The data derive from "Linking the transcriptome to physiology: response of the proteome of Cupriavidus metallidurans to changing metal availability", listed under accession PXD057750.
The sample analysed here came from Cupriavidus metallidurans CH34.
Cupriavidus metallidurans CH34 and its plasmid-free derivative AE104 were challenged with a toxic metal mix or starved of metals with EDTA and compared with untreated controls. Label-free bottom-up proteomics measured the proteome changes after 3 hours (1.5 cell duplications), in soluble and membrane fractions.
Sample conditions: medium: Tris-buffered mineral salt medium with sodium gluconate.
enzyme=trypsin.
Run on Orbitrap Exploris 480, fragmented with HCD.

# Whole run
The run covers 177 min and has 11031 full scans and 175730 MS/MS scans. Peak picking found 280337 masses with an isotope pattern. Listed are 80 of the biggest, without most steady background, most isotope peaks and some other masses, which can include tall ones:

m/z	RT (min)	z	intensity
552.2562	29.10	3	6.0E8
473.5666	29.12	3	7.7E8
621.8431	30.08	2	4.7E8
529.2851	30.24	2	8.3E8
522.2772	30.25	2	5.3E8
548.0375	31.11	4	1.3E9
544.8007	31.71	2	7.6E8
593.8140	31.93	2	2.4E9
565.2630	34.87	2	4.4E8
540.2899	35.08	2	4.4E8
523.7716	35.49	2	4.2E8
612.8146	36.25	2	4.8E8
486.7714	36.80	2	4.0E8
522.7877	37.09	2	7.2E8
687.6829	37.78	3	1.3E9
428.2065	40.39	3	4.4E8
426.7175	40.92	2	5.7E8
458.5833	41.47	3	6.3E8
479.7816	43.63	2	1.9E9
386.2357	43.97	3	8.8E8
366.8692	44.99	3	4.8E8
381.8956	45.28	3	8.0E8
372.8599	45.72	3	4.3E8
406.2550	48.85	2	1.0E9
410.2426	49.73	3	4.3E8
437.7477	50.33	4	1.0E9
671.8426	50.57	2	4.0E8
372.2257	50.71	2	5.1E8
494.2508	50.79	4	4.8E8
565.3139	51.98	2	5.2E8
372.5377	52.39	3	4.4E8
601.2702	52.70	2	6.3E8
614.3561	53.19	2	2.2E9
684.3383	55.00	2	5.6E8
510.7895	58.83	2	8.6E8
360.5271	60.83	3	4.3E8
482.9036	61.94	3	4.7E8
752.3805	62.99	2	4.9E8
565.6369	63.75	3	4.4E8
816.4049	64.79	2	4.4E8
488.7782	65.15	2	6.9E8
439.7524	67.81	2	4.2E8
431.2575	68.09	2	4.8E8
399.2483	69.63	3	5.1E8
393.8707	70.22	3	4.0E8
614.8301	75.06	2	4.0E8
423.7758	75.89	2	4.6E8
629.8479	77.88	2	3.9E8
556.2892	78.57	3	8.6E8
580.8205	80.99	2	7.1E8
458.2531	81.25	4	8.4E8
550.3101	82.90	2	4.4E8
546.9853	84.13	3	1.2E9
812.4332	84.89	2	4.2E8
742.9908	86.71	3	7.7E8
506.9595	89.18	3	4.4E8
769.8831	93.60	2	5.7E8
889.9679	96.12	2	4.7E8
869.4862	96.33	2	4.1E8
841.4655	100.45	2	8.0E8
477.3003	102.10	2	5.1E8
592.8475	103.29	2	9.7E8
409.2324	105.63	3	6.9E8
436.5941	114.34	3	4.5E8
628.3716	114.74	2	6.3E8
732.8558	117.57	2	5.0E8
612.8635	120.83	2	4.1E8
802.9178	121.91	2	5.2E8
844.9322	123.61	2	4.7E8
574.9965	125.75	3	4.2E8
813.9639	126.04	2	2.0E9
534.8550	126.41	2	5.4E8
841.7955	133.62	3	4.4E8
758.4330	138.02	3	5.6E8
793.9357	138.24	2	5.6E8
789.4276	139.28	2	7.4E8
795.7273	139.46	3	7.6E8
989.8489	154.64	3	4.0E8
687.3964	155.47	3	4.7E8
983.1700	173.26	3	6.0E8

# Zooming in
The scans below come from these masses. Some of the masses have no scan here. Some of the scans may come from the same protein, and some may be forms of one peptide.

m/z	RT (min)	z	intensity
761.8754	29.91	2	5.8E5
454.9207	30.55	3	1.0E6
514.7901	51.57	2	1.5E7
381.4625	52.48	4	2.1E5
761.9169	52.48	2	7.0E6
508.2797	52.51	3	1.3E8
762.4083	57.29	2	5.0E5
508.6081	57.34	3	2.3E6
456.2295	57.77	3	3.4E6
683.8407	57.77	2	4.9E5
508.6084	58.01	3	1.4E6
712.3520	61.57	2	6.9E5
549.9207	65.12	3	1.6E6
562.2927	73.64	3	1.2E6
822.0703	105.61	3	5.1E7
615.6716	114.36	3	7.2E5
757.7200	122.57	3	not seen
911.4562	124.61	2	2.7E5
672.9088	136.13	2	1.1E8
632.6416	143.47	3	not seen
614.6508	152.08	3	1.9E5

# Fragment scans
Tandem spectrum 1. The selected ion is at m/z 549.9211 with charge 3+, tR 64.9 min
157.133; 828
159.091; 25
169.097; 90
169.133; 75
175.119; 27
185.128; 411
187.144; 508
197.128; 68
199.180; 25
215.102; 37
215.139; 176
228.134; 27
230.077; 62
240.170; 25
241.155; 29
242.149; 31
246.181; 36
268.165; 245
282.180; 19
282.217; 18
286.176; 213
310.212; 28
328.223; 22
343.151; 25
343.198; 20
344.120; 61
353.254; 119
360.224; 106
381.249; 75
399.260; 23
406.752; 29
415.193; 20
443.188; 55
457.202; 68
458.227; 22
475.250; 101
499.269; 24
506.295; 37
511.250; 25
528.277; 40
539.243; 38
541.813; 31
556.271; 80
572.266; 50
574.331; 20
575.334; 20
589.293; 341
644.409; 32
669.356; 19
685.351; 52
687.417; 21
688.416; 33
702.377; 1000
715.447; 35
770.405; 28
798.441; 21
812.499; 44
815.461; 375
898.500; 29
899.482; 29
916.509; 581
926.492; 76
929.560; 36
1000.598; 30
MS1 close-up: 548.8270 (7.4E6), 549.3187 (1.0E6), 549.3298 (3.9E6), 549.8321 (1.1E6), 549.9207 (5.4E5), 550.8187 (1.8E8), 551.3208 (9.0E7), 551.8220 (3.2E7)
Peak labels: nothing assigned
ID: no reliable match
A peptide near this m/z would explain some peaks: ALTILNDNVK (2+, m/z 550.82): b2 at 185.128 | y2 at 246.181 | b3 at 286.176 | y3 at 360.224 | b4 at 399.260 | y4 at 475.250 | y5 at 589.293 | y6 at 702.377 | y7 at 815.461 | y8 at 916.509

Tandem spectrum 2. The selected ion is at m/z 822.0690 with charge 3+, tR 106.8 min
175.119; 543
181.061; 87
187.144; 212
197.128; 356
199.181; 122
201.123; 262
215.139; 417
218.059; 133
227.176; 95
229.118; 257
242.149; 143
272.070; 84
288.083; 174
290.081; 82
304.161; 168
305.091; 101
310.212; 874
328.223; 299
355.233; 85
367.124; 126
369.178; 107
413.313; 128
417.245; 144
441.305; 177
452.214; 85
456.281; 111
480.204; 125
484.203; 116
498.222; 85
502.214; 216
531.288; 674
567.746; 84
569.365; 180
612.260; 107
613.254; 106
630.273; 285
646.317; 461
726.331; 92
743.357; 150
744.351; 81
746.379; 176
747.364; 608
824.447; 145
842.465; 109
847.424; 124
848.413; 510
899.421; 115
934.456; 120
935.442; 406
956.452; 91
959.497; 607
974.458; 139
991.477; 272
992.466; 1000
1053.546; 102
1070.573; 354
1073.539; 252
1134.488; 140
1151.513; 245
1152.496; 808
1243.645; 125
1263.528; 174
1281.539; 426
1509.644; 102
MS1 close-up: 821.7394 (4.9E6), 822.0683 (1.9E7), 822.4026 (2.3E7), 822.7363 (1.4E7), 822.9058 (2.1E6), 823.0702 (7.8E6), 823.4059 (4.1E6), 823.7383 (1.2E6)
Peak labels: nothing assigned
ID: unidentified

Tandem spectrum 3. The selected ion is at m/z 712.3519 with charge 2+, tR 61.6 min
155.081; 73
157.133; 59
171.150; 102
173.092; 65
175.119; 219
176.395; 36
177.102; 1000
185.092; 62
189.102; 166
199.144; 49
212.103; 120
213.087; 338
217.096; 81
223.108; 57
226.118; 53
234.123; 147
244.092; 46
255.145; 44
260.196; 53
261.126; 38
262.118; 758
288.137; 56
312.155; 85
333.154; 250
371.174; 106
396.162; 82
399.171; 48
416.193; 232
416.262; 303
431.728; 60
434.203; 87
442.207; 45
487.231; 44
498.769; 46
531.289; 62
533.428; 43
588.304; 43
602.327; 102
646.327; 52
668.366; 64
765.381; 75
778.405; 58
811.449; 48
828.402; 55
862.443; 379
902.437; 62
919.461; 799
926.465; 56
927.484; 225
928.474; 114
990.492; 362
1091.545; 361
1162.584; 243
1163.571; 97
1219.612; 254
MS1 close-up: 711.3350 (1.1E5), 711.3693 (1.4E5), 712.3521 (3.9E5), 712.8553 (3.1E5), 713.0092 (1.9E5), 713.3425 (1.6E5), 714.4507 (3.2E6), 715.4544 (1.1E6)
Peak labels: y1 +R at 175.119 | y3 +QI at 416.262 | y4 +D at 531.289 | y5 +A at 602.327 | y6 +Y at 765.381 | y7 +P at 862.443 | y7++ at 431.728 | y8 +G at 919.461 | y9 +A at 990.492 | y10 +T at 1091.545 | y11 +A at 1162.584 | y12 +G at 1219.612 | b2 +[Carbamidomethyl]-FG at 262.118 | b3 +A at 333.154 | b4 +T at 434.203 | y8-NH3 at 902.437 | b4-H2O at 416.193 | b5-H2O at 487.231 | a1 at 177.102 | a2 at 234.123 | internal GP at 155.081 | internal AT at 173.092 | internal AGP at 226.118 | internal DQ at 244.092
ID: [Carbamidomethyl]-FGATAGPYADQIR (probable, 85%); else none of these (unlikely, 15%)
From: Lipoprotein (Rmet_4988, Q1LDC6)

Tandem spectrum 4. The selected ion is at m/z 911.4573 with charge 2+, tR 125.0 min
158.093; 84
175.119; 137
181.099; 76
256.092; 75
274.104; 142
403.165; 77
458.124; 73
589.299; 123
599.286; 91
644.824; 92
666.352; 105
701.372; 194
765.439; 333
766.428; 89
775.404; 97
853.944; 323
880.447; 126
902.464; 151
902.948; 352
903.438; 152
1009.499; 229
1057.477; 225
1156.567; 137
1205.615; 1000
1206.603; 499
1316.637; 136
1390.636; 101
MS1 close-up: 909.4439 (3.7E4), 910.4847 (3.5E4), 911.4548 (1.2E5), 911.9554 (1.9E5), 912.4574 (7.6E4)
Peak labels: nothing assigned
ID: not identified

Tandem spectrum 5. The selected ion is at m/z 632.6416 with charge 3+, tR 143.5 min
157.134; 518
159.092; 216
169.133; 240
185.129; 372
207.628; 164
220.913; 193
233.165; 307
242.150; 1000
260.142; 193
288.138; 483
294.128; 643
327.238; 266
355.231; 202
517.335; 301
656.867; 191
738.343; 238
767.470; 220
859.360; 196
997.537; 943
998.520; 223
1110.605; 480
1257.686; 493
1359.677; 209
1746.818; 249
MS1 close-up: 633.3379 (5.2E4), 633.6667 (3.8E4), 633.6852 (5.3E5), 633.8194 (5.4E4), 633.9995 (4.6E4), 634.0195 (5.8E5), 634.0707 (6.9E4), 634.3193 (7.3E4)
Peak labels: nothing assigned
ID: unknown

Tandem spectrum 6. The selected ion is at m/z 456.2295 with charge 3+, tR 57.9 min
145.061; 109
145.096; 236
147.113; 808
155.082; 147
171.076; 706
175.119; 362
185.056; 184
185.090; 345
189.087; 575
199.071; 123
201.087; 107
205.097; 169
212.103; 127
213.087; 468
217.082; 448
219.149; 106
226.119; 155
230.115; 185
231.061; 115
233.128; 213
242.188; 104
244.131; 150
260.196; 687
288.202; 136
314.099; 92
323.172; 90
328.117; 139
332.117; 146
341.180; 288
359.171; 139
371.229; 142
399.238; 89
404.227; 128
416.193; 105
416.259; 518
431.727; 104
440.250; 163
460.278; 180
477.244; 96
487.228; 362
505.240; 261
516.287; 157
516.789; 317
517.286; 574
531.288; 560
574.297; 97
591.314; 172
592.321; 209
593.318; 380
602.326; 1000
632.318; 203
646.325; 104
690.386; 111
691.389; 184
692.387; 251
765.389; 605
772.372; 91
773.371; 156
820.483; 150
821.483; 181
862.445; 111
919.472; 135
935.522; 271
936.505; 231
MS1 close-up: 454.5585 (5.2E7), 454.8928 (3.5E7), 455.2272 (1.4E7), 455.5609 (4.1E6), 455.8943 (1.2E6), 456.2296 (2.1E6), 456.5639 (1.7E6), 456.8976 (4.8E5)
Compared with scan 3, the neutral mass is about 57.02 Da lighter. The peaks in common include scan 3's y1, y3, y4, y5, y6, y7, y7++ and y8. Shifted by that mass: that scan's b2 to 205.097.
Peak labels: y1 +R at 175.119 | y2 +I at 288.202 | y3 +Q at 416.259 | y4 +D at 531.288 | y5 +A at 602.326 | y6 +Y at 765.389 | y7 +P at 862.445 | y7++ at 431.727 | y8 +G at 919.472 | b2 +FG at 205.097 | b6 at 505.240 | y3-NH3 at 399.238 | b4-H2O at 359.171 | b6-H2O at 487.228 | a6 at 477.244 | internal GAT-H2O at 212.103 | internal AGP at 226.119 | internal GAT at 230.115 | internal ATA at 244.131
ID: FGATAGPYADQIR (confident, 99%)
From: Lipoprotein (Rmet_4988, Q1LDC6)

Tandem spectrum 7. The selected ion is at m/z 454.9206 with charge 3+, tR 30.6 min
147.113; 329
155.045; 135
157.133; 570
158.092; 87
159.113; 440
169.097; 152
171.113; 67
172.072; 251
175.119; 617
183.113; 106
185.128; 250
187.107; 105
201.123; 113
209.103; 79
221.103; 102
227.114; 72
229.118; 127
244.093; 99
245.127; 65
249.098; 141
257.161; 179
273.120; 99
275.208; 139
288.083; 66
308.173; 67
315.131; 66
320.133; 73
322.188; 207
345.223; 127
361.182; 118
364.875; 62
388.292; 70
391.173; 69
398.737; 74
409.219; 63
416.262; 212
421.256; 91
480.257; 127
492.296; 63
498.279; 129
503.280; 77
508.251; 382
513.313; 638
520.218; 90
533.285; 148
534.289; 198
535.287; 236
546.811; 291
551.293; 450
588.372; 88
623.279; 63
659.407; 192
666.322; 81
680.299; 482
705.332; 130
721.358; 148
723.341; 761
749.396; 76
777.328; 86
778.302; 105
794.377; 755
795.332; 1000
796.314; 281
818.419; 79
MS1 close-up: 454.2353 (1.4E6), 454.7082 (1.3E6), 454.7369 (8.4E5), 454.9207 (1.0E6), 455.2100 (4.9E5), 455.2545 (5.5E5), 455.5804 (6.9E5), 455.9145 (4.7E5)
Peak labels: y1 +R at 175.119 | y3 +VA at 345.223 | y4 +A at 416.262 | y5 +P at 513.313 | y5++ at 257.161 | b2 +IA at 185.128 | b3 +H at 322.188 | b4 +V at 421.256 | b5 +A at 492.296 | b7 +QE at 749.396 | y1-NH3 at 158.092 | a2 at 157.133 | internal AHV at 308.173
ID: IAHVAQETPAVAR (confident, 99%)
From: Probable ATP-binding protein YheS (yheS, Q1LNI9)

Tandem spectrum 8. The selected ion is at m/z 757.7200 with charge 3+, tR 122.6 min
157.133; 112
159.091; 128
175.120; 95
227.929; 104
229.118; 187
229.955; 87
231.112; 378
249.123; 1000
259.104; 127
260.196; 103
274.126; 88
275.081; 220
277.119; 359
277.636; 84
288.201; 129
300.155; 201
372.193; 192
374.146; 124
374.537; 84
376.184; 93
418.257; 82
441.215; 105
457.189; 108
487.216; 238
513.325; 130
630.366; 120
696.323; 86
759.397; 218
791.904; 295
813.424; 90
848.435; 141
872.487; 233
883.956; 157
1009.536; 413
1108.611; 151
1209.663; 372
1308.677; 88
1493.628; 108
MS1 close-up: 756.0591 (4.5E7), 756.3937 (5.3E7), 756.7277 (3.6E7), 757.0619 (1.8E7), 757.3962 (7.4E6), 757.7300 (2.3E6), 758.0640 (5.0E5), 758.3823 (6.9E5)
Peak labels: y2 +LK at 260.196 | y5 +NQQ at 630.366 | y6 +E at 759.397 | y7 +I at 872.487 | y8 +H at 1009.536 | y9 +V at 1108.611 | y10 +T at 1209.663 | y13++ +C[Carbamidomethyl]NV at 791.904 | y14++ +I at 848.435 | y15++ +A at 883.956 | b2 +EF at 277.119 | b2-H2O at 259.104 | b3-H2O at 372.193 | b4-H2O at 487.216 | a2 at 249.123 | internal LD at 229.118 | internal C[Carbamidomethyl]N at 275.081 | internal LDA at 300.155 | internal FLD at 376.184
ID: EFLDAIC[Carbamidomethyl]NVTVHIENQQLK (confident, 99%)
From: Probable ATP-binding protein YheS (yheS, Q1LNI9)

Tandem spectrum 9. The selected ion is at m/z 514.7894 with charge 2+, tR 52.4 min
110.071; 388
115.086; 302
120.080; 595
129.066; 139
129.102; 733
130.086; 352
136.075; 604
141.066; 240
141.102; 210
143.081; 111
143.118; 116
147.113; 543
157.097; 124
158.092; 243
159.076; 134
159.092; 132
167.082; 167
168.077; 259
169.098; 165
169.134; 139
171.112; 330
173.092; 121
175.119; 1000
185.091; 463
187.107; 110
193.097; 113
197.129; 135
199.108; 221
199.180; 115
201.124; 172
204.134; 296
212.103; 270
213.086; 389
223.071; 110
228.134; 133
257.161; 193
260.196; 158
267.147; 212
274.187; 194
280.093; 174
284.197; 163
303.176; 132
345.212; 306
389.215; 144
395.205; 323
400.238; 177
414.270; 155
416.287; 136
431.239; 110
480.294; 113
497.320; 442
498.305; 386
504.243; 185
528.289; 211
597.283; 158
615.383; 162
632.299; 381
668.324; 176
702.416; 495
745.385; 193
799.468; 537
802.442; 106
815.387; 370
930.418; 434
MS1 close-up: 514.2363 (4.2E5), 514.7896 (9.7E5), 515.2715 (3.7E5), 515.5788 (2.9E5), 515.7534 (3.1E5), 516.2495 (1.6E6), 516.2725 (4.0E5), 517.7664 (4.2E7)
Peak labels: y1 +R at 175.119 | y2 +V at 274.187 | y5 +VLE at 615.383 | y6 +S at 702.416 | y7 +P at 799.468 | y7++ at 400.238 | b2 +GT at 159.076 | y1-NH3 at 158.092 | y2-NH3 at 257.161 | y4-H2O at 498.305 | b2-H2O at 141.066 | b3-H2O at 212.103
ID: GTAPSVLEVR (probable, 90%)
From: DNA ligase (ligA, Q1LNG5)

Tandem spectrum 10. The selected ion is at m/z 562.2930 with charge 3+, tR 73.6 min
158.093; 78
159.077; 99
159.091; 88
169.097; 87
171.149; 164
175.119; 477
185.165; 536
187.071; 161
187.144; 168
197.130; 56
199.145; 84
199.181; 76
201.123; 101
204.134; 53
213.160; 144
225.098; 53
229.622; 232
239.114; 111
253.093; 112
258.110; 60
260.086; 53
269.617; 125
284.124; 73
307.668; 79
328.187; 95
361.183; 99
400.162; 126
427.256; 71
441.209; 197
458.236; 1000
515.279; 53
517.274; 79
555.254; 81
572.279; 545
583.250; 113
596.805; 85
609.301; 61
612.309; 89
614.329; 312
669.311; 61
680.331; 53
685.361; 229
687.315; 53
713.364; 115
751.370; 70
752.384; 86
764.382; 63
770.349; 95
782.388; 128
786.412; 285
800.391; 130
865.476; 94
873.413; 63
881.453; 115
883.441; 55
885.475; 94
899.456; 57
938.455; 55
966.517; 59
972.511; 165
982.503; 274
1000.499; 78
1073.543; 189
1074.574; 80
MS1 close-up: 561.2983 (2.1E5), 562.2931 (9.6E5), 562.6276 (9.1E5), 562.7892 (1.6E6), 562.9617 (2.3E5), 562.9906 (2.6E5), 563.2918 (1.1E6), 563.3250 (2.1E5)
Peak labels: y1 +R at 175.119 | y3 +GE at 361.183 | y4 +P at 458.236 | y4++ at 229.622 | y5 +N at 572.279 | y6 +L at 685.361 | y7 +T at 786.412 | y8 +V at 885.475 | y9 +S at 972.511 | y10 +T at 1073.543 | b2 +VL at 213.160 | b5 +FDH at 612.309 | b6 +T at 713.364 | b7 +S at 800.391 | b8 +V at 899.456 | b9 +T at 1000.499 | b11++ +LN at 614.329 | y1-NH3 at 158.093 | y4-NH3 at 441.209 | y5-NH3 at 555.254 | y11-H2O++ at 596.805 | b7-H2O at 782.388 | b8-H2O at 881.453 | b9-H2O at 982.503 | a2 at 185.165 | internal GE-CO at 159.077 | internal GE at 187.071 | internal VT at 201.123 | internal DH-CO at 225.098 | internal HT at 239.114 | internal DH at 253.093 | internal PGE at 284.124 | internal FDH at 400.162
ID: VLFDHTSVTLNPGER (confident, 99%)
From: Probable ATP-binding protein YheS (yheS, Q1LNI9)

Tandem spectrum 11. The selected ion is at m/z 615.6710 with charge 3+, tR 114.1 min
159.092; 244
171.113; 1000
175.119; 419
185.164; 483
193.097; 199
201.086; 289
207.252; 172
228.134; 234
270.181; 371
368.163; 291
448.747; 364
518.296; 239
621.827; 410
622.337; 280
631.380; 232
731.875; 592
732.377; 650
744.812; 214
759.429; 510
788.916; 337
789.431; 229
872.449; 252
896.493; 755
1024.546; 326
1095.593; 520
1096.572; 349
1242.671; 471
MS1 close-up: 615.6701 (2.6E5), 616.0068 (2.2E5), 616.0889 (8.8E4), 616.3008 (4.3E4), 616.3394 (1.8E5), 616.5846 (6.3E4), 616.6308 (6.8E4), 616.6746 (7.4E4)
Peak labels: y1 +R at 175.119 | y4 +ETL at 518.296 | y5 +L at 631.380 | y6 +Q at 759.429 | y7 +H at 896.493 | y7++ at 448.747 | y8 +Q at 1024.546 | y9 +A at 1095.593 | y10 +F at 1242.671 | y10++ at 621.827 | y12++ +GY at 731.875 | b2 +GL at 171.113 | b3 +V at 270.181 | internal GYF at 368.163 | y12++ isotope at 732.377
ID: GLVIGYFAQHQLETLR (confident, 99%)
From: Probable ATP-binding protein YheS (yheS, Q1LNI9)

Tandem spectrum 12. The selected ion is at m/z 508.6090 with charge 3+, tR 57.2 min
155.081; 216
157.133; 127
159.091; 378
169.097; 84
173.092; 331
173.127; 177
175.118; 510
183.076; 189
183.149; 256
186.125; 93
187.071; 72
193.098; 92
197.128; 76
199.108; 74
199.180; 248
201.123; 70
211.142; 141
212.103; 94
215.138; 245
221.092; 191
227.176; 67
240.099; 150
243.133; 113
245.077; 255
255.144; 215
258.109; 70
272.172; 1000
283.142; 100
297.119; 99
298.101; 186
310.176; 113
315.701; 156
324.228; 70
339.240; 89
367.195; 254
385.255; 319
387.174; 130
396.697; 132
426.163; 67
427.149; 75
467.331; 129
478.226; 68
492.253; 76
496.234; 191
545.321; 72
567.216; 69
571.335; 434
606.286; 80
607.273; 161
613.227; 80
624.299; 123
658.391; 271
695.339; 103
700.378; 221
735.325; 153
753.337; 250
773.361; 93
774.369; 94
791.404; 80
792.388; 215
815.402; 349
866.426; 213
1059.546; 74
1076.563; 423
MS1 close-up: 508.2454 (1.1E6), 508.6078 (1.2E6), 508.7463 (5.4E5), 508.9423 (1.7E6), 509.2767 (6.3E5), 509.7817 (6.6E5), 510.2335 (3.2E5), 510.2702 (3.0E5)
Peak labels: y2 +YK at 310.176 | y3 +G at 367.195 | y4 +Q[Deamidated] at 496.234 | y5 +Q at 624.299 | y6 +E at 753.337 | y7 +L at 866.426 | y9 +PI at 1076.563 | b2 +YG at 221.092 | b6 at 658.391 | y4-H2O at 478.226 | y5-NH3 at 607.273 | y6-H2O at 735.325 | a2 at 193.098 | internal PIL at 324.228 | internal KPI at 339.240
ID: YGVKPILEQQ[Deamidated]GYK (probable, 95%)
From: Lipoprotein (Rmet_4988, Q1LDC6)

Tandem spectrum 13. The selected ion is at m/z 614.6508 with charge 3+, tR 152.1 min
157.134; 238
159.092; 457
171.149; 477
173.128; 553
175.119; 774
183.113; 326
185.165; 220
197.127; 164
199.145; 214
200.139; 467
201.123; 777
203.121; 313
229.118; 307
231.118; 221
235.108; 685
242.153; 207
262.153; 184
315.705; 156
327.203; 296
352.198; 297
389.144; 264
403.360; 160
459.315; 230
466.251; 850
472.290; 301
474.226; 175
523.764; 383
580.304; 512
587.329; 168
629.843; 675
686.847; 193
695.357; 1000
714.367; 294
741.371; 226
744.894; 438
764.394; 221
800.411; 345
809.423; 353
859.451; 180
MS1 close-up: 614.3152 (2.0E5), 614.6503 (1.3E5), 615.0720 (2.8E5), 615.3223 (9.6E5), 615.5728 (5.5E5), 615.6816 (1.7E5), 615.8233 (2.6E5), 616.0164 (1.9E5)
Peak labels: nothing assigned
ID: no confident match

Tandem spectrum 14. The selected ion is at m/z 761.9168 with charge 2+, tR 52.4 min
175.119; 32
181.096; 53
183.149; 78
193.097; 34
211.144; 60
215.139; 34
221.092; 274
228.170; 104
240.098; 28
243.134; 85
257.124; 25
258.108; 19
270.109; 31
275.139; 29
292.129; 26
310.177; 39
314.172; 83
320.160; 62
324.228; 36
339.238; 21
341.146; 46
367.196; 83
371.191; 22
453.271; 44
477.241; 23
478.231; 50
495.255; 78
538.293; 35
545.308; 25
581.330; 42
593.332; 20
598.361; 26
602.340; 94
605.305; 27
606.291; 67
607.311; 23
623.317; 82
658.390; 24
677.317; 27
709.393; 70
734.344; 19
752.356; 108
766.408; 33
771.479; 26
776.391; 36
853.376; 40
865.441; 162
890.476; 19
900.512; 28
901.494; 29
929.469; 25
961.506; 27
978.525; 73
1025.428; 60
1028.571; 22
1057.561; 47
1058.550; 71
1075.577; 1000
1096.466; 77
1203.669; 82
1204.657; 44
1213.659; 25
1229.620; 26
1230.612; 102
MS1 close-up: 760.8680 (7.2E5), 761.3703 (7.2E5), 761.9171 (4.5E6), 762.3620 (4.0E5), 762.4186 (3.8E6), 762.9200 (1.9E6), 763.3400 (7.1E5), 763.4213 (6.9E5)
Against scan 12, the neutral mass is about 0.99 Da lighter. Recurring here: that scan's b2, b6, y2 and y3. Moved by the same mass: that scan's y4 to 495.255, y5 to 623.317, y6 to 752.356, y7 to 865.441, y9 to 1075.577.
Peak labels: y2 +YK at 310.177 | y3 +G at 367.196 | y4 +Q at 495.255 | y5 +Q at 623.317 | y6 +E at 752.356 | y7 +L at 865.441 | y8 +I at 978.525 | y9 +P at 1075.577 | y9++ at 538.293 | y10 +K at 1203.669 | y10++ at 602.340 | b2 +YG at 221.092 | b3 +V at 320.160 | b5 +KP at 545.308 | b6 +I at 658.390 | b7 +L at 771.479 | b8 +E at 900.512 | b9 +Q at 1028.571 | b11 +QG at 1213.659 | y4-H2O at 477.241 | y4-NH3 at 478.231 | y5-NH3 at 606.291 | y6-H2O at 734.344 | y8-NH3 at 961.506 | y9-H2O at 1057.561 | y9-NH3 at 1058.550 | y10-H2O++ at 593.332 | a2 at 193.097 | internal PI-CO at 183.149 | internal PI at 211.144 | internal LE-CO at 215.139 | internal VK at 228.170 | internal EQ-H2O at 240.098 | internal LE at 243.134 | internal QQ at 257.124 | internal EQ at 258.108 | internal PIL at 324.228 | internal KPI at 339.238 | internal LEQ at 371.191 | internal PILE at 453.271 | internal PILEQ at 581.330
ID: YGVKPILEQQGYK (confident, 99%)
From: Lipoprotein (Rmet_4988, Q1LDC6)

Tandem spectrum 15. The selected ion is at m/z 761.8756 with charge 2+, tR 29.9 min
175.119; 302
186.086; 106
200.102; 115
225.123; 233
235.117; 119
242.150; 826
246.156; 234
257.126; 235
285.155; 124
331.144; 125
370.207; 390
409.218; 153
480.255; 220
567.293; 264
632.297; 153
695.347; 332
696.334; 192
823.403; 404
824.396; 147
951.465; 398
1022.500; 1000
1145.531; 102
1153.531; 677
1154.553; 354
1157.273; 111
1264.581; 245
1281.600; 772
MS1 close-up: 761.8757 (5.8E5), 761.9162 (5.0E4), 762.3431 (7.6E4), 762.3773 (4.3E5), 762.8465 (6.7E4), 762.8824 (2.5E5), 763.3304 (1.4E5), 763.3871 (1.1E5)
Peak labels: y1 +R at 175.119 | y2 +A at 246.156 | y3 +Y at 409.218 | y4 +A at 480.255 | y5 +S at 567.293 | y6 +Q at 695.347 | y7 +Q at 823.403 | y8 +Q at 951.465 | y9 +A at 1022.500 | y10 +M at 1153.531 | y11 +Q at 1281.600 | b2 +LQ at 242.150 | b3 +Q at 370.207 | y11-NH3 at 1264.581 | y11-H2O++ at 632.297 | y12-H2O++ at 696.334 | b2-NH3 at 225.123 | internal AQ at 200.102 | internal QQ at 257.126 | internal QMA at 331.144
ID: LQQMAQQQSAYAR (confident, 99%)
From: Probable ATP-binding protein YheS (yheS, Q1LNI9)

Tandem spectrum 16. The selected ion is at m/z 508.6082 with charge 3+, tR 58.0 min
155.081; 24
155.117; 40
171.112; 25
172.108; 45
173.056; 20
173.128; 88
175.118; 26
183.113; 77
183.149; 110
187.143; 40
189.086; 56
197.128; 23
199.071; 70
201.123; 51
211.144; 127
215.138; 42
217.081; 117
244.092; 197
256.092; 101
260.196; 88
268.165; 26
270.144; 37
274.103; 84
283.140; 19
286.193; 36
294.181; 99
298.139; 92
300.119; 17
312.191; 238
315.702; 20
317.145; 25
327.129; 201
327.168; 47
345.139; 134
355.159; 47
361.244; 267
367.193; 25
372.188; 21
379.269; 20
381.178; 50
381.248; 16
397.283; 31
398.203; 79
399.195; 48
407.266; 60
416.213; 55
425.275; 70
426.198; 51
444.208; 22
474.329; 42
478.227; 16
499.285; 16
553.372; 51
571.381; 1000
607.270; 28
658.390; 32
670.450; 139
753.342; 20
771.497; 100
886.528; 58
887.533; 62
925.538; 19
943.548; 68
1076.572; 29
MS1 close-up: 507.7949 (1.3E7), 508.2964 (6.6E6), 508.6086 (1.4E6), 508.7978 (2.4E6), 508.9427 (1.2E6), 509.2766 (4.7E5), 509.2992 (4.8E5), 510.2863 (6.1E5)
Peak labels: y3 +GYK at 367.193 | y6 +EQQ[Deamidated] at 753.342 | y9 +PIL at 1076.572 | b6 at 658.390 | y4-H2O at 478.227 | y5-NH3 at 607.270
ID: YGVKPILEQQ[Deamidated]GYK (unlikely, 25%); else YGVKPILEQ[Deamidated]QGYK (unlikely, 10%); else none of these (likely, 65%)
Localization is not certain.
From: Lipoprotein (Rmet_4988, Q1LDC6), if the peptide is right

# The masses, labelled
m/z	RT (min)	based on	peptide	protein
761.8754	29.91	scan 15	LQQMAQQQSAYAR	yheS
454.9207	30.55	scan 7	IAHVAQETPAVAR	yheS
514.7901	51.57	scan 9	GTAPSVLEVR	ligA
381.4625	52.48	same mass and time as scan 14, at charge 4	YGVKPILEQQGYK	Lipoprotein (Q1LDC6)
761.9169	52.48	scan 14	YGVKPILEQQGYK	Lipoprotein (Q1LDC6)
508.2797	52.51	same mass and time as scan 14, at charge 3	YGVKPILEQQGYK	Lipoprotein (Q1LDC6)
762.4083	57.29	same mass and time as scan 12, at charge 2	YGVKPILEQQ[Deamidated]GYK	Lipoprotein (Q1LDC6)
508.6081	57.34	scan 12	YGVKPILEQQ[Deamidated]GYK	Lipoprotein (Q1LDC6)
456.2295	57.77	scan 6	FGATAGPYADQIR	Lipoprotein (Q1LDC6)
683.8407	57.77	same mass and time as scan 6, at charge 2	FGATAGPYADQIR	Lipoprotein (Q1LDC6)
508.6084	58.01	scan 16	YGVKPILEQQ[Deamidated]GYK (only a guess)	Lipoprotein (Q1LDC6), if the peptide is right
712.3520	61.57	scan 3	[Carbamidomethyl]-FGATAGPYADQIR	Lipoprotein (Q1LDC6)
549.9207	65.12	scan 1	unknown	-
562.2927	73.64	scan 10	VLFDHTSVTLNPGER	yheS
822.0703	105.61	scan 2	unknown	-
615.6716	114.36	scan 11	GLVIGYFAQHQLETLR	yheS
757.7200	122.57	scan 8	EFLDAIC[Carbamidomethyl]NVTVHIENQQLK	yheS
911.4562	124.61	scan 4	unknown	-
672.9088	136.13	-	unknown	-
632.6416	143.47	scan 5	unknown	-
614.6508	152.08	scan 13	unknown	-

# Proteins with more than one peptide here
- Scans 3, 6, 12 and 14: 2 peptides of Lipoprotein (Rmet_4988, Q1LDC6). These scans cover residues 34-59 of its 270 residues. Scan 16 may belong here too.
- Scans 7, 8, 10, 11 and 15: 5 peptides of Probable ATP-binding protein YheS (yheS, Q1LNI9). These scans cover residues 15-29, 66-78, 207-225, 239-251 and 378-393 of its 640 residues.